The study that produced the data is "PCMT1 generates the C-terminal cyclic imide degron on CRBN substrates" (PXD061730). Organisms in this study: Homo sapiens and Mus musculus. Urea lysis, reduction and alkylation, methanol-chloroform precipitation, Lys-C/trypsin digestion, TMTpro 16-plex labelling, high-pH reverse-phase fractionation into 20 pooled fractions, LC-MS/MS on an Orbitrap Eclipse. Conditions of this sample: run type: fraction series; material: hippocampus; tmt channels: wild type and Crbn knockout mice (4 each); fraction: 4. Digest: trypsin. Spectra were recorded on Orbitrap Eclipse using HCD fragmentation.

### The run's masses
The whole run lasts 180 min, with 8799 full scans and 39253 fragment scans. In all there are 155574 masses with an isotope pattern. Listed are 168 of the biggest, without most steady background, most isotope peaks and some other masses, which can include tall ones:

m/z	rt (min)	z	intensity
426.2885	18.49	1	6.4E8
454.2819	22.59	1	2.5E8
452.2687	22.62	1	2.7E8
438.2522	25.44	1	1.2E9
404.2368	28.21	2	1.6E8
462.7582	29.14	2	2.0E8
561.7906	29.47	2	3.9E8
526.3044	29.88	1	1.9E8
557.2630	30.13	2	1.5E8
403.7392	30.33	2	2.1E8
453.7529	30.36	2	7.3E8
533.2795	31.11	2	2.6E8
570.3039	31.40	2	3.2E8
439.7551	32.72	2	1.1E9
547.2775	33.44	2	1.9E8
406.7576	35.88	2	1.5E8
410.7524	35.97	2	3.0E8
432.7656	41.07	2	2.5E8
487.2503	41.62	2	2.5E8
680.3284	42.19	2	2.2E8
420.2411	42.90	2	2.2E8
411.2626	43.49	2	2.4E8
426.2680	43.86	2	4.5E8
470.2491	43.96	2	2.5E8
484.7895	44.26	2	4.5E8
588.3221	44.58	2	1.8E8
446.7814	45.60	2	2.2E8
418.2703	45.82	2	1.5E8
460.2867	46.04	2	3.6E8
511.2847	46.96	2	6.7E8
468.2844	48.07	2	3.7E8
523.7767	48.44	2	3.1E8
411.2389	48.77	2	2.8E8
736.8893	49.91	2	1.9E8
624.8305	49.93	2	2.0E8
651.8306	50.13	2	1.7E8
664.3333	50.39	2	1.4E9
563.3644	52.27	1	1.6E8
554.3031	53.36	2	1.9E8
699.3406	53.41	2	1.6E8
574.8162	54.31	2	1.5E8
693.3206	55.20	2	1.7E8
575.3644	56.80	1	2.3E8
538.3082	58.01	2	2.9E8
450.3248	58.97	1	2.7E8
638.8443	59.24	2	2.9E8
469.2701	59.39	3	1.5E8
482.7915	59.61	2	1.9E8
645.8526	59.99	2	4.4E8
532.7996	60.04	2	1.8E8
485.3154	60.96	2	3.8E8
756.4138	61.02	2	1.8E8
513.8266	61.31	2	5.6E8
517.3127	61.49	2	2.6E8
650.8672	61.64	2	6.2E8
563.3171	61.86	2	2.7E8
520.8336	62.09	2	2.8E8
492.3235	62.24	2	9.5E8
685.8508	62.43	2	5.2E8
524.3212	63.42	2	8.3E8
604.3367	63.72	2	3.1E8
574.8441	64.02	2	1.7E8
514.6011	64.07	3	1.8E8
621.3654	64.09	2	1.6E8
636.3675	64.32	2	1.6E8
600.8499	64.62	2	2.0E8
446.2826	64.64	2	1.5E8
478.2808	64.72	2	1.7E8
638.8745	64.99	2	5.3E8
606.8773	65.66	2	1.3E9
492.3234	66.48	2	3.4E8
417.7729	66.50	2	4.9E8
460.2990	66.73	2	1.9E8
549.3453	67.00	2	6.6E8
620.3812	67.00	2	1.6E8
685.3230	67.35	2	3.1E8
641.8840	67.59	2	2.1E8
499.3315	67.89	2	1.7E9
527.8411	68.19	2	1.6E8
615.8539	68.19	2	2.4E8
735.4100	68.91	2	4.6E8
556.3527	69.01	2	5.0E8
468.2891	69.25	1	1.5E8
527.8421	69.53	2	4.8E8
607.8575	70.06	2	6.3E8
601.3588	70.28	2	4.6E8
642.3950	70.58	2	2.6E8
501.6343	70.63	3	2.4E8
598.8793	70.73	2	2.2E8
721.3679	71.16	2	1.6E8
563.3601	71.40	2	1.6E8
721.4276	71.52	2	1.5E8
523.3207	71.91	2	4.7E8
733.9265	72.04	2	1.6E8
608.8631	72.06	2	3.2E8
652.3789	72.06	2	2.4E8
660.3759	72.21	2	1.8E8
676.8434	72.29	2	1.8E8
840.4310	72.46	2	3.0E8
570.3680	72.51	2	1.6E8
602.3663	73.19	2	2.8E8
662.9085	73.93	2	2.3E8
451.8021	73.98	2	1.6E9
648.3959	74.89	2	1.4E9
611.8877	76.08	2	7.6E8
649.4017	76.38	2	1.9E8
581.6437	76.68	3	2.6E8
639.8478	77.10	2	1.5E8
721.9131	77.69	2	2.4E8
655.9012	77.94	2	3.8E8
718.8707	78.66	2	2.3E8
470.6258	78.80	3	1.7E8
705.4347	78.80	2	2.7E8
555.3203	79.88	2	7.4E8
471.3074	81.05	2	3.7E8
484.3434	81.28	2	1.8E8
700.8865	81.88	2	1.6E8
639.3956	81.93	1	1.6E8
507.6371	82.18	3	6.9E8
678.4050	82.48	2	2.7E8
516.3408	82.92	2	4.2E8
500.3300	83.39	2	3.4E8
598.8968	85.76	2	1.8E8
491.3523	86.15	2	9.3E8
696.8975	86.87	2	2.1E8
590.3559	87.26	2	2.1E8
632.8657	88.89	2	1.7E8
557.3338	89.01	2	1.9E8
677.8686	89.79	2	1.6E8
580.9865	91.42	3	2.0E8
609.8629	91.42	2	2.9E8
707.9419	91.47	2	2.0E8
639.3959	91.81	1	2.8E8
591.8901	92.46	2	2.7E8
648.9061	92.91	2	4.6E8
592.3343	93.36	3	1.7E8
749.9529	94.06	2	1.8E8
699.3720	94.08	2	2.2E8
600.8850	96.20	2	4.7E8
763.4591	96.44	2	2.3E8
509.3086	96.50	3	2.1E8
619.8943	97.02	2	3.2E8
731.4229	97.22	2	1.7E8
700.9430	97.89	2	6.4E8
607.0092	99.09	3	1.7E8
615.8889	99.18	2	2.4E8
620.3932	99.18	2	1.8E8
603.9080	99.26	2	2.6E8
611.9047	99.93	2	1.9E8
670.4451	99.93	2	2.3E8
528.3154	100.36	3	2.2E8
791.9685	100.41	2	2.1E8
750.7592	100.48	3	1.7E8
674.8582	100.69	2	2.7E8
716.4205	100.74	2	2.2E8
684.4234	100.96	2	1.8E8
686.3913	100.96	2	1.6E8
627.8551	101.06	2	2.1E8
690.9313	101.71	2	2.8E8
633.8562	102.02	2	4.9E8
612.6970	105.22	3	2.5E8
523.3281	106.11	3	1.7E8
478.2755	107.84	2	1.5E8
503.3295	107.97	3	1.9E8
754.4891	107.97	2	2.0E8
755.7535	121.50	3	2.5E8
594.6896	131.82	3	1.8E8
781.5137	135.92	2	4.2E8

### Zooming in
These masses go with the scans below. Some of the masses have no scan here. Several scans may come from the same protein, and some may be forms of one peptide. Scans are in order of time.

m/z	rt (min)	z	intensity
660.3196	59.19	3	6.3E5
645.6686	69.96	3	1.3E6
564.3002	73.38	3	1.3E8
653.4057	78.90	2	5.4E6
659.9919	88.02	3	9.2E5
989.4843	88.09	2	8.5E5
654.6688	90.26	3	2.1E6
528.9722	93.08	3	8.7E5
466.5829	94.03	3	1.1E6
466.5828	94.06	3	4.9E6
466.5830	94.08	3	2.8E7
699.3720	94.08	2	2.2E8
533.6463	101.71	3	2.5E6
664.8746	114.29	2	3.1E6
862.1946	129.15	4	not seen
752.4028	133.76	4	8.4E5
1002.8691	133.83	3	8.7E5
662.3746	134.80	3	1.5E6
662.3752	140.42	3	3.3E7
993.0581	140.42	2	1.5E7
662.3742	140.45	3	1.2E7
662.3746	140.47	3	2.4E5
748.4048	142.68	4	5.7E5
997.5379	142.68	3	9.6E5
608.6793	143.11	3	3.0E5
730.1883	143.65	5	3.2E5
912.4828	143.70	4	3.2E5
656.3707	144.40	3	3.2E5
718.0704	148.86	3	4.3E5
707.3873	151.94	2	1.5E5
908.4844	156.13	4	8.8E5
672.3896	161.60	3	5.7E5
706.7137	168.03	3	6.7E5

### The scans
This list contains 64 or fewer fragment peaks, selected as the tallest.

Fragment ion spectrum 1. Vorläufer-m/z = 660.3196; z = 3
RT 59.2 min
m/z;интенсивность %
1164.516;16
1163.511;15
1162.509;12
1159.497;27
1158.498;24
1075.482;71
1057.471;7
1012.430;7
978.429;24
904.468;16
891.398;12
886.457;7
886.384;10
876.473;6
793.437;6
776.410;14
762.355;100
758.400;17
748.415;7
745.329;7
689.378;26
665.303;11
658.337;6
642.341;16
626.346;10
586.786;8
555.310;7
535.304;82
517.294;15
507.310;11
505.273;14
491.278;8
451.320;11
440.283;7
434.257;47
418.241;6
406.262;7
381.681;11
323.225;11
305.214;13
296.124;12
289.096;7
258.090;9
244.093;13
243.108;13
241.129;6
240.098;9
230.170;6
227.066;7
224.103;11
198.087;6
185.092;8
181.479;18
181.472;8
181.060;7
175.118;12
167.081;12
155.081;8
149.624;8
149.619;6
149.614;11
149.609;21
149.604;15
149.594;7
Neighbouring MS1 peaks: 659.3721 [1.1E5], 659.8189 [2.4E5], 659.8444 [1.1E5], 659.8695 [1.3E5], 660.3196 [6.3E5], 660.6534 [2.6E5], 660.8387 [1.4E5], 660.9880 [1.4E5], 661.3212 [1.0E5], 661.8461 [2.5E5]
Candidate: [+304.2071]-ETPGSQPSEPC[+57.0215]SGVSR
Estimated confidence: 99%
From: Microtubule-associated protein 4 (Map4, P27546)
Peak identities: 175.118 = y1+ | 418.241 = y4+ | 505.273 = y5+ | 665.303 = y6+ | 762.355 = y7+ | 381.681 = y7++ | 891.398 = y8+ | 978.429 = y9+ | 1075.482 = y10+ | 434.257 = b1+ | 535.304 = b2+ | 689.378 = b4+ | 776.410 = b5+ | 904.468 = b6+ | 745.329 = y7-NH3+ | 1057.471 = y10-H2O+ | 517.294 = b2-H2O+ | 758.400 = b5-H2O+ | 886.457 = b6-H2O+ | 406.262 = a1+ | 507.310 = a2+ | 748.415 = a5+ | 876.473 = a6+ | 155.081 = internal PG | 167.081 = internal PS-H2O | 185.092 = internal PS | 258.090 = internal PC[+57.0215] | 305.214 = intact tag

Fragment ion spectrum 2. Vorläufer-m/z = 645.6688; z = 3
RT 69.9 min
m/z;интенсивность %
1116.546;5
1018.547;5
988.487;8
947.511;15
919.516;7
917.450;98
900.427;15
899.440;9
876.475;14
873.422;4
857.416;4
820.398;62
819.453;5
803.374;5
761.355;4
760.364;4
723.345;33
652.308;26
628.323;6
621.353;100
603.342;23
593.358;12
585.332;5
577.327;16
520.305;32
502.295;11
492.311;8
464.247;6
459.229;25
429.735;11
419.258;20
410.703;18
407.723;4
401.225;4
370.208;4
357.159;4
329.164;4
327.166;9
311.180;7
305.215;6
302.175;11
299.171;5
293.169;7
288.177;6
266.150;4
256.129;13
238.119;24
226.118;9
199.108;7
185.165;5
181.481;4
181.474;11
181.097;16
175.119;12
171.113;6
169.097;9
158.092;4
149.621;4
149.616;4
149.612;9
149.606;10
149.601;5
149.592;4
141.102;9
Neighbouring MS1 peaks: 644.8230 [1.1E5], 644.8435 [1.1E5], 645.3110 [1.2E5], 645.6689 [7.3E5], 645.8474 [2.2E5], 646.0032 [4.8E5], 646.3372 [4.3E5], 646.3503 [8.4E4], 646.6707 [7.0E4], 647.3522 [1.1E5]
Candidate: [+304.2071]-NTTPTGAAPPAGMTSTR
Estimated confidence: 99%
From: Microtubule-associated protein 4 (Map4, P27546)
Peak identities: 175.119 = y1+ | 464.247 = y4+ | 652.308 = y6+ | 723.345 = y7+ | 820.398 = y8+ | 410.703 = y8++ | 917.450 = y9+ | 459.229 = y9++ | 988.487 = y10+ | 1116.546 = y12+ | 419.258 = b1+ | 520.305 = b2+ | 621.353 = b3+ | 819.453 = b5+ | 876.475 = b6+ | 947.511 = b7+ | 1018.547 = b8+ | 158.092 = y1-NH3+ | 803.374 = y8-NH3+ | 899.440 = y9-H2O+ | 900.427 = y9-NH3+ | 502.295 = b2-H2O+ | 603.342 = b3-H2O+ | 492.311 = a2+ | 593.358 = a3+ | 919.516 = a7+ | 141.102 = internal AP-CO | 169.097 = internal AP | 171.113 = internal TP-CO | 181.097 = internal TP-H2O | 199.108 = internal TP | 226.118 = internal PAG | 238.119 = internal PTG-H2O | 256.129 = internal PTG | 266.150 = internal APP | 327.166 = internal PTGA | 357.159 = internal PAGM | 305.215 = intact tag

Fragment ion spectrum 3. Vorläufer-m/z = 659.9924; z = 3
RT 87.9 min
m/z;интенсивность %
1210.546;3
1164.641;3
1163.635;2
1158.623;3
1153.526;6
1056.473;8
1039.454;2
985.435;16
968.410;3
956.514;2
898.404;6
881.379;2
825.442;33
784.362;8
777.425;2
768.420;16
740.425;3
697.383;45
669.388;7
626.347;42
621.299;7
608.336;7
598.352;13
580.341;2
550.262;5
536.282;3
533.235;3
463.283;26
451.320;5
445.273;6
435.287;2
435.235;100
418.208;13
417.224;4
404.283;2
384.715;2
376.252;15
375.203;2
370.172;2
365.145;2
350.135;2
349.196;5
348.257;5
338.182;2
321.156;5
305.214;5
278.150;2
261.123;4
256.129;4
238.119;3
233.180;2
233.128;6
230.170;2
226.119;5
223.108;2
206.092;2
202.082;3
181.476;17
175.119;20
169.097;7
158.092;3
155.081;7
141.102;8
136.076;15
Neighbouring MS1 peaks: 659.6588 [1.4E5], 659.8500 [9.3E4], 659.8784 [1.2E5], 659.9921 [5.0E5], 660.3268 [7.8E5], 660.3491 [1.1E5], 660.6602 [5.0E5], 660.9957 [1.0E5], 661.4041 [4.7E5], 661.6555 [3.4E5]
Candidate: [+304.2071]-ASYAAGPASNYADPYR
Estimated confidence: 99%
From: Catenin delta-2 (Ctnnd2, O35927)
Peak identities: 175.119 = y1+ | 338.182 = y2+ | 435.235 = y3+ | 550.262 = y4+ | 621.299 = y5+ | 784.362 = y6+ | 898.404 = y7+ | 985.435 = y8+ | 1056.473 = y9+ | 1153.526 = y10+ | 1210.546 = y11+ | 376.252 = b1+ | 463.283 = b2+ | 626.347 = b3+ | 697.383 = b4+ | 768.420 = b5+ | 825.442 = b6+ | 158.092 = y1-NH3+ | 321.156 = y2-NH3+ | 417.224 = y3-H2O+ | 418.208 = y3-NH3+ | 533.235 = y4-NH3+ | 881.379 = y7-NH3+ | 968.410 = y8-NH3+ | 1039.454 = y9-NH3+ | 445.273 = b2-H2O+ | 608.336 = b3-H2O+ | 348.257 = a1+ | 435.287 = a2+ | 598.352 = a3+ | 669.388 = a4+ | 740.425 = a5+ | 141.102 = internal PA-CO | 155.081 = internal GP | 169.097 = internal PA | 202.082 = internal SN | 226.119 = internal AGP | 233.128 = internal PY-CO | 238.119 = internal PAS-H2O | 256.129 = internal PAS | 261.123 = internal PY | 350.135 = internal YAD | 365.145 = internal SNY | 370.172 = internal PASN | 136.076 = immonium Y | 305.214 = intact tag

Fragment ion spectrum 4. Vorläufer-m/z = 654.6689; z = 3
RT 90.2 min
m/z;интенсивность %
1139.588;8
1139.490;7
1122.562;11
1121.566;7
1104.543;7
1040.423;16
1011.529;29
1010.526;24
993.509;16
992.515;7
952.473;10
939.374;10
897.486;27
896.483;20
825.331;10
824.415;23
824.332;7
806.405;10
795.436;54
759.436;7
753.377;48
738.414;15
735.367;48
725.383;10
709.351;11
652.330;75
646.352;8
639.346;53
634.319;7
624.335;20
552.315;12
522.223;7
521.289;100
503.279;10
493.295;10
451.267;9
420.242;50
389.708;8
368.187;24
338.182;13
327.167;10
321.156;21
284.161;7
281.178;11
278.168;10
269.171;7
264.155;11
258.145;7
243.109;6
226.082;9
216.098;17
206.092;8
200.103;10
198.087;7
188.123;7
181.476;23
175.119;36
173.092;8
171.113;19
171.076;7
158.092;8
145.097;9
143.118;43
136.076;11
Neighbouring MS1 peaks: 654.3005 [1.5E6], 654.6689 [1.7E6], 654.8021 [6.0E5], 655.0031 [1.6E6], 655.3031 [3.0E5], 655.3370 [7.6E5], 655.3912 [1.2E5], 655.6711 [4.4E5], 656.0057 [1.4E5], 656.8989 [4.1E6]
Candidate: [+304.2071]-DTMTAQNTGVSTLYR
Estimated confidence: 99%
From: Catenin delta-2 (Ctnnd2, O35927)
Peak identities: 175.119 = y1+ | 338.182 = y2+ | 451.267 = y3+ | 552.315 = y4+ | 639.346 = y5+ | 738.414 = y6+ | 795.436 = y7+ | 896.483 = y8+ | 1010.526 = y9+ | 420.242 = b1+ | 521.289 = b2+ | 652.330 = b3+ | 753.377 = b4+ | 824.415 = b5+ | 952.473 = b6+ | 158.092 = y1-NH3+ | 321.156 = y2-NH3+ | 389.708 = y7-NH3++ | 992.515 = y9-H2O+ | 993.509 = y9-NH3+ | 1121.566 = y10-NH3+ | 503.279 = b2-H2O+ | 634.319 = b3-H2O+ | 735.367 = b4-H2O+ | 806.405 = b5-H2O+ | 493.295 = a2+ | 624.335 = a3+ | 725.383 = a4+ | 145.097 = internal TA-CO | 173.092 = internal TA | 198.087 = internal NT-H2O | 200.103 = internal AQ | 216.098 = internal NT | 243.109 = internal QN | 258.145 = internal TGV | 136.076 = immonium Y | 1011.529 = y9+ 13C

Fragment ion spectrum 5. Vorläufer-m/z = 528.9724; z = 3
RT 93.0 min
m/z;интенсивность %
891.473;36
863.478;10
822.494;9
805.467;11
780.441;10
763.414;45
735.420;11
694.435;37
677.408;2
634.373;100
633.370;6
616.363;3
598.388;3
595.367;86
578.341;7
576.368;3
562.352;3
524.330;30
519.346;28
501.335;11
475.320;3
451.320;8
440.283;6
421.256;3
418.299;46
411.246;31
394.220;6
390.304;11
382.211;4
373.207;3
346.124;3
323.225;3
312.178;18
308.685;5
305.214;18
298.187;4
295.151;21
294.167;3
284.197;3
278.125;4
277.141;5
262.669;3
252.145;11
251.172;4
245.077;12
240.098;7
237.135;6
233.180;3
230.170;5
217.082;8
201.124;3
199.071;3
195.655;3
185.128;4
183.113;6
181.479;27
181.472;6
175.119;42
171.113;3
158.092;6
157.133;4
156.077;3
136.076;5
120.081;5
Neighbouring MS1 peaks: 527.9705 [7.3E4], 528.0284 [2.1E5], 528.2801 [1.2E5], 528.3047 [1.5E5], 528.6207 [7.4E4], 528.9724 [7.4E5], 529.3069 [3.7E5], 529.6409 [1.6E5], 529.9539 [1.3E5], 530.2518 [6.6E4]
Candidate: [+304.2071]-LTDEQVALVHR
Estimated confidence: 99%
From: Ribosome biogenesis protein BOP1 (Bop1, P97452)
Peak identities: 175.119 = y1+ | 312.178 = y2+ | 411.246 = y3+ | 524.330 = y4+ | 262.669 = y4++ | 595.367 = y5+ | 298.187 = y5++ | 694.435 = y6+ | 822.494 = y7+ | 418.299 = b1+ | 519.346 = b2+ | 634.373 = b3+ | 763.414 = b4+ | 891.473 = b5+ | 158.092 = y1-NH3+ | 294.167 = y2-H2O+ | 295.151 = y2-NH3+ | 394.220 = y3-NH3+ | 578.341 = y5-NH3+ | 677.408 = y6-NH3+ | 805.467 = y7-NH3+ | 501.335 = b2-H2O+ | 616.363 = b3-H2O+ | 390.304 = a1+ | 735.420 = a4+ | 863.478 = a5+ | 157.133 = internal AL-CO | 171.113 = internal VA | 185.128 = internal AL | 199.071 = internal TD-H2O | 217.082 = internal TD | 237.135 = internal VH | 245.077 = internal DE | 284.197 = internal VAL | 346.124 = internal TDE | 421.256 = internal ALVH | 305.214 = intact tag

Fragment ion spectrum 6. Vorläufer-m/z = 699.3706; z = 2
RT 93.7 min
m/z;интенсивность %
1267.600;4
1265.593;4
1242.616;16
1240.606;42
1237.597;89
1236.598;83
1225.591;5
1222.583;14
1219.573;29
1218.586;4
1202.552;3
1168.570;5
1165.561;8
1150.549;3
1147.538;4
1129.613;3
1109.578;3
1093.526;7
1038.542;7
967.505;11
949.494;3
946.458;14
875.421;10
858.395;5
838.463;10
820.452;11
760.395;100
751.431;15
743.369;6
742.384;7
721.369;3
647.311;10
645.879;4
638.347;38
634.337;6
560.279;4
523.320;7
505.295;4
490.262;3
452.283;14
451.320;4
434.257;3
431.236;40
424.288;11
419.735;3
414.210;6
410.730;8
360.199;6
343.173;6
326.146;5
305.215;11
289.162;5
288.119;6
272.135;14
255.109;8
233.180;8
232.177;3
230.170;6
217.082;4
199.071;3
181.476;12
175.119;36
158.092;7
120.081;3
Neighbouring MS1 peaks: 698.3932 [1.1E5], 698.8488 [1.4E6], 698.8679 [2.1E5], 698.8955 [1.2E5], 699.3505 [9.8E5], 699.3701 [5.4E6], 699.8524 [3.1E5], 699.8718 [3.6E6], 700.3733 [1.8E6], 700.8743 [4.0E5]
Candidate: [+304.2071]-FADLSEAANR
Estimated confidence: 99%
From: Vimentin (Vim, P20152)
Peak identities: 175.119 = y1+ | 289.162 = y2+ | 360.199 = y3+ | 431.236 = y4+ | 560.279 = y5+ | 647.311 = y6+ | 760.395 = y7+ | 875.421 = y8+ | 946.458 = y9+ | 452.283 = b1+ | 523.320 = b2+ | 638.347 = b3+ | 751.431 = b4+ | 838.463 = b5+ | 967.505 = b6+ | 1038.542 = b7+ | 1109.578 = b8+ | 158.092 = y1-NH3+ | 272.135 = y2-NH3+ | 343.173 = y3-NH3+ | 414.210 = y4-NH3+ | 742.384 = y7-H2O+ | 743.369 = y7-NH3+ | 858.395 = y8-NH3+ | 820.452 = b5-H2O+ | 949.494 = b6-H2O+ | 424.288 = a1+ | 199.071 = internal SE-H2O | 217.082 = internal SE | 288.119 = internal SEA | 120.081 = immonium F | 305.215 = intact tag

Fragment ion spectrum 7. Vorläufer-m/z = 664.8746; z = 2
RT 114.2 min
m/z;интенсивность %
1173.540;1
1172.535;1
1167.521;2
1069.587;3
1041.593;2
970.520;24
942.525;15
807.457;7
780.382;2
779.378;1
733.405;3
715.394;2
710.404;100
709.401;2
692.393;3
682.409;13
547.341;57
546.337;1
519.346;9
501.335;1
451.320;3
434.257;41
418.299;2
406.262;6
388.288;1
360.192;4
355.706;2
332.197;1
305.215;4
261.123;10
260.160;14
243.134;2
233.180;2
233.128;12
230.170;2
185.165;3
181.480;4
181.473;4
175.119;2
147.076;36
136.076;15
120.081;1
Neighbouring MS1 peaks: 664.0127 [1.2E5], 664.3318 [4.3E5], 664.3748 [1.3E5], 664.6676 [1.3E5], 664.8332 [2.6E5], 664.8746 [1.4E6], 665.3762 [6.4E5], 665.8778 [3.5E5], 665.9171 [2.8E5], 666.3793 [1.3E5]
Candidate: [+304.2071]-EIYPYVIQ
Estimated confidence: 99%
From: Cytochrome c oxidase subunit 5A, mitochondrial (Cox5a, P12787)
Peak identities: 147.076 = y1+ | 260.160 = y2+ | 434.257 = b1+ | 547.341 = b2+ | 710.404 = b3+ | 807.457 = b4+ | 970.520 = b5+ | 1069.587 = b6+ | 243.134 = y2-NH3+ | 692.393 = b3-H2O+ | 406.262 = a1+ | 519.346 = a2+ | 682.409 = a3+ | 942.525 = a5+ | 1041.593 = a6+ | 233.128 = internal YP-CO | 261.123 = internal YP | 360.192 = internal PYV | 136.076 = immonium Y | 305.215 = intact tag

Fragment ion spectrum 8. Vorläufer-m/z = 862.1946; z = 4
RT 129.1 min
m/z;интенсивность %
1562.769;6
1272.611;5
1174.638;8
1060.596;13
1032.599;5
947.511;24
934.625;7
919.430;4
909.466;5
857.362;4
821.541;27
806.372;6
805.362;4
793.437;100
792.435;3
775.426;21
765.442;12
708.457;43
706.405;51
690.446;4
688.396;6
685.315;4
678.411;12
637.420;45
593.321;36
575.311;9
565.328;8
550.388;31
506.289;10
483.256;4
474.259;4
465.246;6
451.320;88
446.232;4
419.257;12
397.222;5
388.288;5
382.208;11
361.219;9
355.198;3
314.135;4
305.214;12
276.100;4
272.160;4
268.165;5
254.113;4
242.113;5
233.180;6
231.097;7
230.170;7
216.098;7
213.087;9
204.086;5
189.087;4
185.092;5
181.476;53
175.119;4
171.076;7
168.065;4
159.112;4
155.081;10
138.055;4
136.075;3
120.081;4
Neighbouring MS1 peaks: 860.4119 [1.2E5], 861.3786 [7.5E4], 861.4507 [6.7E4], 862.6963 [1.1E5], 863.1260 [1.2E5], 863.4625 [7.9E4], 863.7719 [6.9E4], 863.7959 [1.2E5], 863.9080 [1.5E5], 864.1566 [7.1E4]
Candidate: [+304.2071]-NSSLSPGLNTSNGDGSETETTSAILASVK[+304.2071]
Estimated confidence: 90%
From: Catenin delta-2 (Ctnnd2, O35927)
Peak identities: 451.320 = y1+ | 550.388 = y2+ | 637.420 = y3+ | 708.457 = y4+ | 821.541 = y5+ | 934.625 = y6+ | 419.257 = b1+ | 506.289 = b2+ | 593.321 = b3+ | 706.405 = b4+ | 793.437 = b5+ | 947.511 = b7+ | 1060.596 = b8+ | 1174.638 = b9+ | 690.446 = y4-H2O+ | 575.311 = b3-H2O+ | 688.396 = b4-H2O+ | 775.426 = b5-H2O+ | 565.328 = a3+ | 678.411 = a4+ | 765.442 = a5+ | 1032.599 = a8+ | 155.081 = internal PG | 171.076 = internal TS-H2O | 185.092 = internal SP | 189.087 = internal TS | 213.087 = internal ET-H2O | 216.098 = internal NT | 231.097 = internal ET | 242.113 = internal SPG | 268.165 = internal PGL | 272.160 = internal SAI | 355.198 = internal LSPG | 382.208 = internal PGLN | 483.256 = internal PGLNT | 305.214 = intact tag

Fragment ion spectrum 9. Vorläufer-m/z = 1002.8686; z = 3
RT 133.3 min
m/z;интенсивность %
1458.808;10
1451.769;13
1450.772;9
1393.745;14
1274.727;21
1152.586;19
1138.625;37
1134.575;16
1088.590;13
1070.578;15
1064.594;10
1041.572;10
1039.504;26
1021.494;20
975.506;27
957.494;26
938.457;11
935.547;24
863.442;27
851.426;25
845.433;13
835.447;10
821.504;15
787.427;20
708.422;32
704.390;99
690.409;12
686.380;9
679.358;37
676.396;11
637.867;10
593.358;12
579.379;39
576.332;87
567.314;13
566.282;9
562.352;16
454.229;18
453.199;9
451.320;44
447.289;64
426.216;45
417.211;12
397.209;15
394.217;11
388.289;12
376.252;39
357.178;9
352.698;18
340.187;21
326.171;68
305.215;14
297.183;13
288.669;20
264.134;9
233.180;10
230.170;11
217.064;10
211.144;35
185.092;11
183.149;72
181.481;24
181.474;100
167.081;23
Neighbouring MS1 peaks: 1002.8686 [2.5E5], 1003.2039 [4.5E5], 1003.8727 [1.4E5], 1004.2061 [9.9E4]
Candidate: [+304.2071]-AAEQM[+15.9949]STLPIDAPSPLENLEQK[+304.2071]
Estimated confidence: 99%
From: Microtubule-associated protein 4 (Map4, P27546)
Peak identities: 451.320 = y1+ | 579.379 = y2+ | 708.422 = y3+ | 821.504 = y4+ | 935.547 = y5+ | 1064.594 = y6+ | 1274.727 = y8+ | 637.867 = y8++ | 1458.808 = y10+ | 376.252 = b1+ | 447.289 = b2+ | 576.332 = b3+ | 704.390 = b4+ | 851.426 = b5+ | 938.457 = b6+ | 1039.504 = b7+ | 1152.586 = b8+ | 562.352 = y2-NH3+ | 690.409 = y3-H2O+ | 686.380 = b4-H2O+ | 787.427 = b5-CH4SO+ | 975.506 = b7-CH4SO+ | 1021.494 = b7-H2O+ | 1088.590 = b8-CH4SO+ | 1134.575 = b8-H2O+ | 676.396 = a4+ | 167.081 = internal PS-H2O | 183.149 = internal LP-CO | 185.092 = internal PS | 211.144 = internal LP | 326.171 = internal PID | 340.187 = internal PLE | 357.178 = internal LEN | 397.209 = internal PIDA | 454.229 = internal PLEN | 567.314 = internal PLENL | 305.215 = intact tag

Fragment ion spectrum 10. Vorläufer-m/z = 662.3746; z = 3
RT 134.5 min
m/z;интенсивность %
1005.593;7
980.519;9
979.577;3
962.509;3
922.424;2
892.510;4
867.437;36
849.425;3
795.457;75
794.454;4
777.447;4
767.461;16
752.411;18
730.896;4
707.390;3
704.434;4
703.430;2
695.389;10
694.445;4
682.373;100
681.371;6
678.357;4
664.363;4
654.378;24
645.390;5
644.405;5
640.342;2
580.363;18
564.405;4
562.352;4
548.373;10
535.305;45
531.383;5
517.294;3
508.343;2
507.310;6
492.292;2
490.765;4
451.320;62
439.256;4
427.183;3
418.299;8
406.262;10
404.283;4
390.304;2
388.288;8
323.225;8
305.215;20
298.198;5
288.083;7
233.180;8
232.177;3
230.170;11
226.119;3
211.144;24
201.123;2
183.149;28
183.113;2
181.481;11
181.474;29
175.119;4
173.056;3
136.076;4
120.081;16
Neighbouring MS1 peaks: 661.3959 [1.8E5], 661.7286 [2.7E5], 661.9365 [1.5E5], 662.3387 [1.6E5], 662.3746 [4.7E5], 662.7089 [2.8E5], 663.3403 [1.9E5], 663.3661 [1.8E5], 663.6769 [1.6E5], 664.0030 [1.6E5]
Candidate: [+304.2071]-TEFIPLLDGDEK[+304.2071]
Estimated confidence: 99%
From: Microtubule-associated protein 4 (Map4, P27546)
Peak identities: 451.320 = y1+ | 580.363 = y2+ | 695.389 = y3+ | 752.411 = y4+ | 867.437 = y5+ | 980.519 = y6+ | 490.765 = y6++ | 406.262 = b1+ | 535.305 = b2+ | 682.373 = b3+ | 795.457 = b4+ | 892.510 = b5+ | 1005.593 = b6+ | 562.352 = y2-H2O+ | 678.357 = y3-NH3+ | 849.425 = y5-H2O+ | 962.509 = y6-H2O+ | 517.294 = b2-H2O+ | 664.363 = b3-H2O+ | 777.447 = b4-H2O+ | 507.310 = a2+ | 654.378 = a3+ | 767.461 = a4+ | 173.056 = internal DG | 183.149 = internal IP-CO | 211.144 = internal IP | 288.083 = internal DGD | 439.256 = internal PLLD | 120.081 = immonium F | 305.215 = intact tag

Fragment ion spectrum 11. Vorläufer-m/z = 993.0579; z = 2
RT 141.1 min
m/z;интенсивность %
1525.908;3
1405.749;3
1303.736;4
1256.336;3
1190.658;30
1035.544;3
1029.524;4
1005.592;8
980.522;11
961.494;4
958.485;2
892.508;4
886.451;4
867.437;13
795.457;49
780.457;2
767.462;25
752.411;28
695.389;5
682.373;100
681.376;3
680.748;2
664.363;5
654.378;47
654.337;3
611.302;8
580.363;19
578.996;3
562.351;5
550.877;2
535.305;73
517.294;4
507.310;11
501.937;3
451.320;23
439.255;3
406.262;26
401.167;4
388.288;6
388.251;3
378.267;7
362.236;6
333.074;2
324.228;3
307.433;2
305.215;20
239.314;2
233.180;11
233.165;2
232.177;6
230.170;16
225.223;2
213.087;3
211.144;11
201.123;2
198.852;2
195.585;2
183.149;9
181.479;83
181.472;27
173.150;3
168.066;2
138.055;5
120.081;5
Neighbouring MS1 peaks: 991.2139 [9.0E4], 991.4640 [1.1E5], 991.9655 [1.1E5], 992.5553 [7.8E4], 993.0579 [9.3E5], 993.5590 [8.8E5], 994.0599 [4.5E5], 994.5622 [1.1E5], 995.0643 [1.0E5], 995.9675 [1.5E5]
The same neutral mass as scan 10, in a different charge state, but 7 min later. Recurring here: that scan's b5+, b6+, y1+, y2+, y3+, y4+, y5+ and y6+.
Candidate: [+304.2071]-TEFIPLLDGDEK[+304.2071]
Estimated confidence: 99%
From: Microtubule-associated protein 4 (Map4, P27546)
Peak identities: 451.320 = y1+ | 580.363 = y2+ | 695.389 = y3+ | 752.411 = y4+ | 867.437 = y5+ | 980.522 = y6+ | 1190.658 = y8+ | 1303.736 = y9+ | 406.262 = b1+ | 535.305 = b2+ | 682.373 = b3+ | 795.457 = b4+ | 892.508 = b5+ | 1005.592 = b6+ | 1405.749 = b10+ | 562.351 = y2-H2O+ | 517.294 = b2-H2O+ | 664.363 = b3-H2O+ | 378.267 = a1+ | 507.310 = a2+ | 654.378 = a3+ | 767.462 = a4+ | 183.149 = internal IP-CO | 211.144 = internal IP | 324.228 = internal IPL | 401.167 = internal LDGD | 439.255 = internal PLLD | 611.302 = internal PLLDGD | 120.081 = immonium F | 305.215 = intact tag

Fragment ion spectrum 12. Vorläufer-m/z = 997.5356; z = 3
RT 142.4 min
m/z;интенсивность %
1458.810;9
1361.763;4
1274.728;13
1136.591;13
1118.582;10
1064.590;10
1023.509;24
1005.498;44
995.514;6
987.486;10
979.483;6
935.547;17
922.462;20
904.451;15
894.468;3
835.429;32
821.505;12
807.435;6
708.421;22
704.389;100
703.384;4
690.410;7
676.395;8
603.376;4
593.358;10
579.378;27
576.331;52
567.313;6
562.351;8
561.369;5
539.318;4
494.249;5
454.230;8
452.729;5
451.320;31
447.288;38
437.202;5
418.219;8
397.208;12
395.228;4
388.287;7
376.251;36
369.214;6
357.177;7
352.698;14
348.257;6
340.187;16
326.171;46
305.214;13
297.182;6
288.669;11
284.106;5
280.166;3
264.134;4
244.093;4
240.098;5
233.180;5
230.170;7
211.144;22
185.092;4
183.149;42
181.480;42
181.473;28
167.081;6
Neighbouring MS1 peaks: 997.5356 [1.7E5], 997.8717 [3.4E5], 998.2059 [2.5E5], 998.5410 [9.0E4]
Compared with scan 9, this peptide measures about 16.00 Da lighter. Recurring here: scan 9's y1+, y2+, y3+, y4+, y5+, y6+, y8+ and y10+. Shifted by that mass: that scan's b5+ to 835.429, b6+ to 922.462, b7+ to 1023.509, b8+ to 1136.591.
Candidate: [+304.2071]-AAEQMSTLPIDAPSPLENLEQK[+304.2071]
Estimated confidence: 99%
From: Microtubule-associated protein 4 (Map4, P27546)
Peak identities: 451.320 = y1+ | 579.378 = y2+ | 708.421 = y3+ | 821.505 = y4+ | 935.547 = y5+ | 1064.590 = y6+ | 1274.728 = y8+ | 1361.763 = y9+ | 1458.810 = y10+ | 376.251 = b1+ | 447.288 = b2+ | 576.331 = b3+ | 704.389 = b4+ | 835.429 = b5+ | 922.462 = b6+ | 1023.509 = b7+ | 1136.591 = b8+ | 561.369 = y2-H2O+ | 562.351 = y2-NH3+ | 690.410 = y3-H2O+ | 904.451 = b6-H2O+ | 1005.498 = b7-H2O+ | 1118.582 = b8-H2O+ | 348.257 = a1+ | 676.395 = a4+ | 807.435 = a5+ | 894.468 = a6+ | 995.514 = a7+ | 167.081 = internal PS-H2O | 183.149 = internal LP-CO | 185.092 = internal PS | 211.144 = internal LP | 244.093 = internal EN | 326.171 = internal PID | 340.187 = internal PLE | 357.177 = internal LEN | 395.228 = internal PSPL | 397.208 = internal PIDA | 454.230 = internal PLEN | 567.313 = internal PLENL | 305.214 = intact tag

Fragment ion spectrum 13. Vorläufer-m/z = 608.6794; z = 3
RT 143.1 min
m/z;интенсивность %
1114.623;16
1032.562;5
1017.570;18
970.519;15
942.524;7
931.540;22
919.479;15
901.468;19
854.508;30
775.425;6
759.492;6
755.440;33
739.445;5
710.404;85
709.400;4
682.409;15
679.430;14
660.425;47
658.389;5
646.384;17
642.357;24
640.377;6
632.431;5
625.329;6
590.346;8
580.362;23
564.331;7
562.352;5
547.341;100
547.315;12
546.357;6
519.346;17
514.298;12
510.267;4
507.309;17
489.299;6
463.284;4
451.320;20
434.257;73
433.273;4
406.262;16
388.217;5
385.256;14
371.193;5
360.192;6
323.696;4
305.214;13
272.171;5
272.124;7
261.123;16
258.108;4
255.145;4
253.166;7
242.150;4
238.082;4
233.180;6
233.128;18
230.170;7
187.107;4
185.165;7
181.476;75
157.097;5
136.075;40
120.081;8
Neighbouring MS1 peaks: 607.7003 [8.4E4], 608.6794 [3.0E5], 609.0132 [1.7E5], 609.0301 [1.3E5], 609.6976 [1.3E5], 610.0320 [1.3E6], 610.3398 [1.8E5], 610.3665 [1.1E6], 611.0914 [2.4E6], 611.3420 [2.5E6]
Relative to scan 7, this peptide measures about 495.28 Da heavier. Recurring here: scan 7's b1+, b2+, b3+ and b5+. Shifted by that mass: scan 7's y1+ to 642.357 (y5+ here), y2+ to 755.440 (y6+ here).
Candidate: [+304.2071]-EIYPYVIQELRP
Estimated confidence: 99%
From: Cytochrome c oxidase subunit 5A, mitochondrial (Cox5a, P12787)
Peak identities: 272.171 = y2+ | 385.256 = y3+ | 514.298 = y4+ | 642.357 = y5+ | 755.440 = y6+ | 854.508 = y7+ | 1017.570 = y8+ | 1114.623 = y9+ | 434.257 = b1+ | 547.341 = b2+ | 710.404 = b3+ | 970.519 = b5+ | 255.145 = y2-NH3+ | 625.329 = y5-NH3+ | 406.262 = a1+ | 519.346 = a2+ | 682.409 = a3+ | 942.524 = a5+ | 233.128 = internal YP-CO | 242.150 = internal IQ | 258.108 = internal QE | 261.123 = internal YP | 360.192 = internal PYV | 371.193 = internal IQE | 136.075 = immonium Y | 305.214 = intact tag

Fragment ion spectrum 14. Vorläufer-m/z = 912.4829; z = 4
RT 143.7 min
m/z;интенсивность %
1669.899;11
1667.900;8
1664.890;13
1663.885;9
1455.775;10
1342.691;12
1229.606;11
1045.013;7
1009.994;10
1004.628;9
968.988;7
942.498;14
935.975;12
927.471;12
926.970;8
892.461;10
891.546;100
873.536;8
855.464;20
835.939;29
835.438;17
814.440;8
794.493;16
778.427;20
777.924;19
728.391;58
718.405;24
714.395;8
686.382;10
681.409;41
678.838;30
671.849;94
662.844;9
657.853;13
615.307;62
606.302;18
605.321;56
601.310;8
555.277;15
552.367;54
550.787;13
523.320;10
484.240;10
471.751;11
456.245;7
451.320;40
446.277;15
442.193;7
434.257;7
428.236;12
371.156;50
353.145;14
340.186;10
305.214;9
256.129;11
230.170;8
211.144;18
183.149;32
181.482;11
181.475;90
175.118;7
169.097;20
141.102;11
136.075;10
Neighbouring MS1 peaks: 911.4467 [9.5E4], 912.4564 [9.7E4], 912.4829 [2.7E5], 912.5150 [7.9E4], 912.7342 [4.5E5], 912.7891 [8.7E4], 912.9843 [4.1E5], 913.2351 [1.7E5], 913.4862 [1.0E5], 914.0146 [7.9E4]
Candidate: [+304.2071]-NADLHSGTELIVDNSM[+15.9949]APASDLALPLETK[+304.2071]
Estimated confidence: 99%
From: Microtubule-associated protein 4 (Map4, P27546)
Peak identities: 451.320 = y1+ | 552.367 = y2+ | 681.409 = y3+ | 794.493 = y4+ | 891.546 = y5+ | 446.277 = y5++ | 1004.628 = y6+ | 605.321 = b3+ | 718.405 = b4+ | 855.464 = b5+ | 428.236 = b5++ | 942.498 = b6+ | 471.751 = b6++ | 550.787 = b8++ | 1229.606 = b9+ | 615.307 = b9++ | 1342.691 = b10+ | 671.849 = b10++ | 1455.775 = b11+ | 728.391 = b11++ | 777.924 = b12++ | 835.438 = b13++ | 892.461 = b14++ | 935.975 = b15++ | 1045.013 = b17++ | 873.536 = y5-H2O+ | 606.302 = b9-H2O++ | 662.844 = b10-H2O++ | 926.970 = b15-H2O++ | 927.471 = b15-NH3++ | 141.102 = internal AP-CO | 169.097 = internal AP | 183.149 = internal LP-CO | 211.144 = internal LP | 256.129 = internal PAS | 340.186 = internal PLE | 371.156 = internal PASD | 484.240 = internal PASDL | 555.277 = internal PASDLA | 305.214 = intact tag | 778.427 = b12++ 13C | 835.939 = b13++ 13C

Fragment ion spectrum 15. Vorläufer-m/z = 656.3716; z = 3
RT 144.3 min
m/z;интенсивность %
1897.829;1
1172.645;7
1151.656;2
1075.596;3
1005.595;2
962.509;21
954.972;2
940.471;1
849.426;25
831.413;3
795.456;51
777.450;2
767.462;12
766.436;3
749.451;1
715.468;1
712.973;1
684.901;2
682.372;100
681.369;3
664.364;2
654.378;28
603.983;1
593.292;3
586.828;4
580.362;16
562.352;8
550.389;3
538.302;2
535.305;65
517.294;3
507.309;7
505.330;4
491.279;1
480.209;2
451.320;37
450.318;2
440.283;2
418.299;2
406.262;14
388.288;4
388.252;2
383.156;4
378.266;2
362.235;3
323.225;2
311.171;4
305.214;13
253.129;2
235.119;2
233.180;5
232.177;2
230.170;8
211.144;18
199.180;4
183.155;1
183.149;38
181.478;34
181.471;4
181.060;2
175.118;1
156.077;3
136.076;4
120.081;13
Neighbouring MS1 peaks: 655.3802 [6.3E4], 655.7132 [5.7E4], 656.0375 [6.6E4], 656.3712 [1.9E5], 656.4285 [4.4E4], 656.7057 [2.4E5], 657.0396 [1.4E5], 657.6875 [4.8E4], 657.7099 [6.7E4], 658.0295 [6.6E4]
Candidate: [+304.2071]-TEFIPLLD[-18.0106]GDEK[+304.2071]
Estimated confidence: 45%
Other candidates: [+304.2071]-TEFIPLLDGD[-18.0106]EK[+304.2071] (45%)
From: Microtubule-associated protein 4 (Map4, P27546)
Peak identities, taking the likeliest candidate: 451.320 = y1+ | 580.362 = y2+ | 849.426 = y5+ | 962.509 = y6+ | 1075.596 = y7+ | 538.302 = y7++ | 1172.645 = y8+ | 586.828 = y8++ | 406.262 = b1+ | 535.305 = b2+ | 682.372 = b3+ | 795.456 = b4+ | 1005.595 = b6+ | 562.352 = y2-H2O+ | 831.413 = y5-H2O+ | 517.294 = b2-H2O+ | 664.364 = b3-H2O+ | 777.450 = b4-H2O+ | 378.266 = a1+ | 507.309 = a2+ | 654.378 = a3+ | 767.462 = a4+ | 183.149 = internal IP-CO | 211.144 = internal IP | 383.156 = internal LD[-18.0106]GD | 593.292 = internal PLLD[-18.0106]GD | 120.081 = immonium F | 305.214 = intact tag

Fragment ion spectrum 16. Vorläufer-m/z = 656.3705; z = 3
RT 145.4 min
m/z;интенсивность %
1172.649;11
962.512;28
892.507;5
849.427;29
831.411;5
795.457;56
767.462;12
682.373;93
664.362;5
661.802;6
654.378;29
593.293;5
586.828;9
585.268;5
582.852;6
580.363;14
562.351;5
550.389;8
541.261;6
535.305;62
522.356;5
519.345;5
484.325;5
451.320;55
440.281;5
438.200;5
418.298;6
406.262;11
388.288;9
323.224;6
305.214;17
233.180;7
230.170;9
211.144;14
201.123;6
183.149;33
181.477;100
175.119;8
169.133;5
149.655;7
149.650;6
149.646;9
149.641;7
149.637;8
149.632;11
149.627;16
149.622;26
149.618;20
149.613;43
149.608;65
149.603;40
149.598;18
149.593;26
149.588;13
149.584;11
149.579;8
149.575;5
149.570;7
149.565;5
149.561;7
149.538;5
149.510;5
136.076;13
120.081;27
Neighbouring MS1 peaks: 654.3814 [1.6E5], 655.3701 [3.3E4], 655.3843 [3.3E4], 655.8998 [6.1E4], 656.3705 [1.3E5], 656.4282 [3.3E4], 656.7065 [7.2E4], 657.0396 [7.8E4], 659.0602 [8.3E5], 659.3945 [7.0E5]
Candidate: [+304.2071]-TEFIPLLD[-18.0106]GDEK[+304.2071]
Estimated confidence: 45%
Other candidates: [+304.2071]-TEFIPLLDGD[-18.0106]EK[+304.2071] (45%)
From: Microtubule-associated protein 4 (Map4, P27546)
Peak identities, taking the likeliest candidate: 451.320 = y1+ | 580.363 = y2+ | 849.427 = y5+ | 962.512 = y6+ | 1172.649 = y8+ | 586.828 = y8++ | 406.262 = b1+ | 535.305 = b2+ | 682.373 = b3+ | 795.457 = b4+ | 892.507 = b5+ | 562.351 = y2-H2O+ | 831.411 = y5-H2O+ | 664.362 = b3-H2O+ | 654.378 = a3+ | 767.462 = a4+ | 593.293 = internal PLLD[-18.0106]GD | 120.081 = immonium F | 305.214 = intact tag

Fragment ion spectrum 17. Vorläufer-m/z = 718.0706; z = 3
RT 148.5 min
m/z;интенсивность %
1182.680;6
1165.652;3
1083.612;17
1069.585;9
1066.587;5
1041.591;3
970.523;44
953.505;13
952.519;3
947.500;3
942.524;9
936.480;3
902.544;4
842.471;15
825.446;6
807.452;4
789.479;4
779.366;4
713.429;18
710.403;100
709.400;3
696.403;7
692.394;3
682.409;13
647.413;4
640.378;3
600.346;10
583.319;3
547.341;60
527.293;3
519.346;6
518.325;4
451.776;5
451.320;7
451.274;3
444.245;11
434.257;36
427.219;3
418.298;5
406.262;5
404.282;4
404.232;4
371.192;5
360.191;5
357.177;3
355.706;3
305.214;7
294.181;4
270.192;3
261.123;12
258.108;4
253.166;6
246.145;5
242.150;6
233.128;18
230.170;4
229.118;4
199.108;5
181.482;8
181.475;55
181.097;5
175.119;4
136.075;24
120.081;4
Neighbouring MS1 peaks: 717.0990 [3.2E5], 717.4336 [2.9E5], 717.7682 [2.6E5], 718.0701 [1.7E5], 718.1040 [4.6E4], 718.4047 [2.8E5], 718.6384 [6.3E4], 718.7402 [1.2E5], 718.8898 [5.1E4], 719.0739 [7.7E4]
Compared with scan 13, the neutral mass is about 328.17 Da heavier. Recurring here: that scan's b1+, b2+, b3+ and b5+. Shifted by that mass: that scan's y2+ to 600.346 (y5+ here), y3+ to 713.429 (y6+ here), y4+ to 842.471 (y7+ here), y6+ to 1083.612 (y9+ here).
Candidate: [+304.2071]-EIYPYVIQELRPTLN
Estimated confidence: 99%
From: Cytochrome c oxidase subunit 5A, mitochondrial (Cox5a, P12787)
Peak identities: 246.145 = y2+ | 444.245 = y4+ | 600.346 = y5+ | 713.429 = y6+ | 842.471 = y7+ | 1083.612 = y9+ | 434.257 = b1+ | 547.341 = b2+ | 710.403 = b3+ | 807.452 = b4+ | 970.523 = b5+ | 1069.585 = b6+ | 1182.680 = b7+ | 229.118 = y2-NH3+ | 427.219 = y4-NH3+ | 583.319 = y5-NH3+ | 696.403 = y6-NH3+ | 825.446 = y7-NH3+ | 953.505 = y8-NH3+ | 1066.587 = y9-NH3+ | 1165.652 = y10-NH3+ | 692.394 = b3-H2O+ | 406.262 = a1+ | 519.346 = a2+ | 682.409 = a3+ | 942.524 = a5+ | 1041.591 = a6+ | 181.097 = internal PT-H2O | 199.108 = internal PT | 233.128 = internal YP-CO | 242.150 = internal IQ | 258.108 = internal QE | 261.123 = internal YP | 270.192 = internal LR | 360.191 = internal PYV | 371.192 = internal IQE | 527.293 = internal QELR | 136.075 = immonium Y | 305.214 = intact tag

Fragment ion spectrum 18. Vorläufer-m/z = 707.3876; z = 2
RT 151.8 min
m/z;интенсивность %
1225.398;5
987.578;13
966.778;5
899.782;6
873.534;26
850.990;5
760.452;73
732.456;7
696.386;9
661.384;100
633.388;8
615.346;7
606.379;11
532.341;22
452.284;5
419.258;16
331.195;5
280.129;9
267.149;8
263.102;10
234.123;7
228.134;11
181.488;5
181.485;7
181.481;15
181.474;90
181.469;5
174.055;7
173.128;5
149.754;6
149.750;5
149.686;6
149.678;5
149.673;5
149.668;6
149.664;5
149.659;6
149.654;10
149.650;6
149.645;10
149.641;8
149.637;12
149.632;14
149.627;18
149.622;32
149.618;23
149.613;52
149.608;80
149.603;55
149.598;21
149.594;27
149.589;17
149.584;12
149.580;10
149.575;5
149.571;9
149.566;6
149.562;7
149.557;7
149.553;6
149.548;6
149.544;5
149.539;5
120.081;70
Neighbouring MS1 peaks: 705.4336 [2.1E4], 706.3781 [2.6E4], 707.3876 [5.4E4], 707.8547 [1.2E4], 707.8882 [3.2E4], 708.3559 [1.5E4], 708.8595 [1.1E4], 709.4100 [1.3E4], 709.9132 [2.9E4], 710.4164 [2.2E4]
Candidate: [+304.2071]-NLEVLNFFN
Estimated confidence: 99%
From: Ras suppressor protein 1 (Rsu1, Q01730)
Peak identities: 280.129 = y2+ | 419.258 = b1+ | 532.341 = b2+ | 661.384 = b3+ | 760.452 = b4+ | 873.534 = b5+ | 987.578 = b6+ | 263.102 = y2-NH3+ | 633.388 = a3+ | 732.456 = a4+ | 120.081 = immonium F

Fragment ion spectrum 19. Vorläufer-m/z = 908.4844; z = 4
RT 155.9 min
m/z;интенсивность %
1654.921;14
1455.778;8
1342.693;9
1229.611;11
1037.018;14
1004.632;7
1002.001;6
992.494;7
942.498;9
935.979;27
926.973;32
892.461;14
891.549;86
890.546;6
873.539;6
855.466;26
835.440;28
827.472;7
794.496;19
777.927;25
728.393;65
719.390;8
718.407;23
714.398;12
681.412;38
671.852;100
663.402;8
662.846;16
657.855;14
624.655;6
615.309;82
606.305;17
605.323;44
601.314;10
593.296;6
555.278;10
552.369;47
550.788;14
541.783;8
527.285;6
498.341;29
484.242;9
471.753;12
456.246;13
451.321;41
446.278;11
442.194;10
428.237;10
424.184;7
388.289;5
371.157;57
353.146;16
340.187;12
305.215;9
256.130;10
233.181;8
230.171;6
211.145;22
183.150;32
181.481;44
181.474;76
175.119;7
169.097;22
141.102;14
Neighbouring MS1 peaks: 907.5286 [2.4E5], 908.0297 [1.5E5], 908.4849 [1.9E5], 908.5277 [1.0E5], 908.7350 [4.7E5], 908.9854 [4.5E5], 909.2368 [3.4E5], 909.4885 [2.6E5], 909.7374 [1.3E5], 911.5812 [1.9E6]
Against scan 14, the neutral mass is about 15.99 Da lighter. Shared peaks include scan 14's b15++, y1+, y2+, y3+, y4+, y5+, y5++ and y6+. Shifted by that mass, divided by the ion's charge: that scan's b17++ to 1037.018.
Candidate: [+304.2071]-NADLHSGTELIVDNSMAPASDLALPLETK[+304.2071]
Estimated confidence: 99%
From: Microtubule-associated protein 4 (Map4, P27546)
Peak identities: 451.321 = y1+ | 552.369 = y2+ | 681.412 = y3+ | 794.496 = y4+ | 891.549 = y5+ | 446.278 = y5++ | 1004.632 = y6+ | 605.323 = b3+ | 718.407 = b4+ | 855.466 = b5+ | 428.237 = b5++ | 942.498 = b6+ | 471.753 = b6++ | 550.788 = b8++ | 1229.611 = b9+ | 615.309 = b9++ | 1342.693 = b10+ | 671.852 = b10++ | 1455.778 = b11+ | 728.393 = b11++ | 777.927 = b12++ | 835.440 = b13++ | 892.461 = b14++ | 935.979 = b15++ | 1037.018 = b17++ | 663.402 = y3-H2O+ | 873.539 = y5-H2O+ | 541.783 = b8-H2O++ | 606.305 = b9-H2O++ | 662.846 = b10-H2O++ | 719.390 = b11-H2O++ | 926.973 = b15-H2O++ | 992.494 = b16-H2O++ | 827.472 = a5+ | 141.102 = internal AP-CO | 169.097 = internal AP | 183.150 = internal LP-CO | 211.145 = internal LP | 256.130 = internal PAS | 340.187 = internal PLE | 371.157 = internal PASD | 484.242 = internal PASDL | 555.278 = internal PASDLA | 305.215 = intact tag

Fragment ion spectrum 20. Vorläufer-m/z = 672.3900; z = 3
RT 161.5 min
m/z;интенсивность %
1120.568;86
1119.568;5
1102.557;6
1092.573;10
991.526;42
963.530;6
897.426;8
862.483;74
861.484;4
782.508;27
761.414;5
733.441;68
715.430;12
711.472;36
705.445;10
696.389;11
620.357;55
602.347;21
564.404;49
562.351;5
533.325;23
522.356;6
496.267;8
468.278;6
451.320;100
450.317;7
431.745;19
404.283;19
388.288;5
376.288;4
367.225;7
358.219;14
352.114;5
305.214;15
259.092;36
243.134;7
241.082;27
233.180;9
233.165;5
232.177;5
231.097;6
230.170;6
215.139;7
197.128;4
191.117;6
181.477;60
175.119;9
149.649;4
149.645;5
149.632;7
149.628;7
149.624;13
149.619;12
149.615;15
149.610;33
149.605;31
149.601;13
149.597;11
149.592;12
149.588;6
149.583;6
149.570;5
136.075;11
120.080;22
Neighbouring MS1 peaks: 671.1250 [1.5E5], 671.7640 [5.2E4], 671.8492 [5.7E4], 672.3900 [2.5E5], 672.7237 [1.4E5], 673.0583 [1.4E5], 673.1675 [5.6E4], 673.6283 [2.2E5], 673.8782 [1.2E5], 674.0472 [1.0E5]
Candidate: [+304.2071]-VESLQ[+0.9840]EEIAFLK[+304.2071]
Estimated confidence: 99%
From: Vimentin (Vim, P20152)
Peak identities: 451.320 = y1+ | 564.404 = y2+ | 711.472 = y3+ | 782.508 = y4+ | 404.283 = b1+ | 533.325 = b2+ | 620.357 = b3+ | 733.441 = b4+ | 862.483 = b5+ | 991.526 = b6+ | 1120.568 = b7+ | 602.347 = b3-H2O+ | 715.430 = b4-H2O+ | 1102.557 = b7-H2O+ | 376.288 = a1+ | 705.445 = a4+ | 963.530 = a6+ | 1092.573 = a7+ | 215.139 = internal LQ[+0.9840]-CO | 231.097 = internal Q[+0.9840]E-CO | 241.082 = internal Q[+0.9840]E-H2O | 243.134 = internal LQ[+0.9840] | 259.092 = internal Q[+0.9840]E | 120.080 = immonium F | 305.214 = intact tag

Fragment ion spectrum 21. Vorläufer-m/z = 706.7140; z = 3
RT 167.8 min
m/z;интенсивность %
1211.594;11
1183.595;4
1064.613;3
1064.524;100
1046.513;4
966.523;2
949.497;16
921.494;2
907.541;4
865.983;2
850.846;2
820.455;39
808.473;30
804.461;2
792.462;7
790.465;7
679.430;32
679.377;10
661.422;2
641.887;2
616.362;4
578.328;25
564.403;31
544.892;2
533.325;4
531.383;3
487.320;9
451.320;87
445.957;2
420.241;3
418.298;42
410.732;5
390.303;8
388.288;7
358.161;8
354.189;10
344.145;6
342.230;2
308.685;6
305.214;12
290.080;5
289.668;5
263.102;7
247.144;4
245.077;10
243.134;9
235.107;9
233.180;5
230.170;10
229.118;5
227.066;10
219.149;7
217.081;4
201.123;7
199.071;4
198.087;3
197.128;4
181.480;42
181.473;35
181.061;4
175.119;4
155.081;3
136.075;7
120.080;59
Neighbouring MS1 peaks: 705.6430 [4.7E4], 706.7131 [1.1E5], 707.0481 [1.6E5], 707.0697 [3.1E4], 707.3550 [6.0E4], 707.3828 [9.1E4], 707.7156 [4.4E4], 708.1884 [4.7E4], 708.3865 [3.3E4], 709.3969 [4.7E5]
Candidate: [+304.2071]-LC[+57.0215]ELEDFVEDLK[+304.2071]
Estimated confidence: 99%
From: Sickle tail protein (Skt, A2AQ25) (or a close relative)
Peak identities: 451.320 = y1+ | 564.403 = y2+ | 679.430 = y3+ | 808.473 = y4+ | 907.541 = y5+ | 418.298 = b1+ | 578.328 = b2+ | 820.455 = b4+ | 949.497 = b5+ | 1064.524 = b6+ | 1211.594 = b7+ | 661.422 = y3-H2O+ | 790.465 = y4-H2O+ | 1046.513 = b6-H2O+ | 390.303 = a1+ | 679.377 = a3+ | 792.462 = a4+ | 1183.595 = a7+ | 201.123 = internal VE-CO | 217.081 = internal ED-CO | 219.149 = internal FV-CO | 227.066 = internal ED-H2O | 229.118 = internal VE | 235.107 = internal DF-CO | 243.134 = internal EL | 245.077 = internal ED | 247.144 = internal FV | 263.102 = internal DF | 290.080 = internal C[+57.0215]E | 344.145 = internal VED | 358.161 = internal LED | 120.080 = immonium F | 305.214 = intact tag

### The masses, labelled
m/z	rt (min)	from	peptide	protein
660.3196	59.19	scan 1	[+304.2071]-ETPGSQPSEPC[+57.0215]SGVSR	Map4
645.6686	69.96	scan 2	[+304.2071]-NTTPTGAAPPAGMTSTR	Map4
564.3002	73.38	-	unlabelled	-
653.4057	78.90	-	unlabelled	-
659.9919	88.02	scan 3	[+304.2071]-ASYAAGPASNYADPYR	Ctnnd2
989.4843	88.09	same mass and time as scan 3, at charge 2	[+304.2071]-ASYAAGPASNYADPYR	Ctnnd2
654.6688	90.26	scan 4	[+304.2071]-DTMTAQNTGVSTLYR	Ctnnd2
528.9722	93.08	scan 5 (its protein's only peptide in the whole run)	[+304.2071]-LTDEQVALVHR	Bop1 (rests on one peptide)
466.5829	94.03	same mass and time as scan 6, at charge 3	[+304.2071]-FADLSEAANR	Vim
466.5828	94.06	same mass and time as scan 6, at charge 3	[+304.2071]-FADLSEAANR	Vim
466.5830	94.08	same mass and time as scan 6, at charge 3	[+304.2071]-FADLSEAANR	Vim
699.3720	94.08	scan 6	[+304.2071]-FADLSEAANR	Vim
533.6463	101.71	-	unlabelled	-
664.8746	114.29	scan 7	[+304.2071]-EIYPYVIQ	Cox5a
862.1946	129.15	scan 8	[+304.2071]-NSSLSPGLNTSNGDGSETETTSAILASVK[+304.2071]	Ctnnd2
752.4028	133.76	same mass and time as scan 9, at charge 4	[+304.2071]-AAEQM[+15.9949]STLPIDAPSPLENLEQK[+304.2071]	Map4
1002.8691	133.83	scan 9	[+304.2071]-AAEQM[+15.9949]STLPIDAPSPLENLEQK[+304.2071]	Map4
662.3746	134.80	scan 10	[+304.2071]-TEFIPLLDGDEK[+304.2071]	Map4
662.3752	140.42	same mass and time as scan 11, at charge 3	[+304.2071]-TEFIPLLDGDEK[+304.2071]	Map4
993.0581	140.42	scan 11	[+304.2071]-TEFIPLLDGDEK[+304.2071]	Map4
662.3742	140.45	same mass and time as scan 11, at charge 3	[+304.2071]-TEFIPLLDGDEK[+304.2071]	Map4
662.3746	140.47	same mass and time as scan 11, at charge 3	[+304.2071]-TEFIPLLDGDEK[+304.2071]	Map4
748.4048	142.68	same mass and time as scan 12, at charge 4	[+304.2071]-AAEQMSTLPIDAPSPLENLEQK[+304.2071]	Map4
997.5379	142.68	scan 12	[+304.2071]-AAEQMSTLPIDAPSPLENLEQK[+304.2071]	Map4
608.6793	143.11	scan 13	[+304.2071]-EIYPYVIQELRP	Cox5a
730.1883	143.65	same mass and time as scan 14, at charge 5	[+304.2071]-NADLHSGTELIVDNSM[+15.9949]APASDLALPLETK[+304.2071]	Map4
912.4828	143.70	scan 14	[+304.2071]-NADLHSGTELIVDNSM[+15.9949]APASDLALPLETK[+304.2071]	Map4
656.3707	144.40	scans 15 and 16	[+304.2071]-TEFIPLLD[-18.0106]GDEK[+304.2071] (site uncertain)	Map4
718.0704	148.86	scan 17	[+304.2071]-EIYPYVIQELRPTLN	Cox5a
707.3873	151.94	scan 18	[+304.2071]-NLEVLNFFN	Rsu1
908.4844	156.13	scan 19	[+304.2071]-NADLHSGTELIVDNSMAPASDLALPLETK[+304.2071]	Map4
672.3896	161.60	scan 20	[+304.2071]-VESLQ[+0.9840]EEIAFLK[+304.2071]	Vim
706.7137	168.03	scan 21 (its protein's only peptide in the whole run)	[+304.2071]-LC[+57.0215]ELEDFVEDLK[+304.2071]	Skt (or a close relative) (rests on one peptide)

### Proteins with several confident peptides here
- Scans 1, 2, 9, 10, 11, 12, 14, 15, 16 and 19: 5 peptides of Microtubule-associated protein 4 (Map4, P27546). These scans cover residues 45-56, 529-557, 604-641 and 845-861 of its 1125 residues.
- Scans 3, 4 and 8: 3 peptides of Catenin delta-2 (Ctnnd2, O35927). These scans cover residues 28-56, 486-501 and 1133-1147 of its 1247 residues.
- Scans 6 and 20: 2 peptides of Vimentin (Vim, P20152). These scans cover residues 224-235 and 295-304 of its 466 residues.
- Scans 7, 13 and 17: 3 peptides of Cytochrome c oxidase subunit 5A, mitochondrial (Cox5a, P12787). These scans cover residues 117-131 of its 146 residues.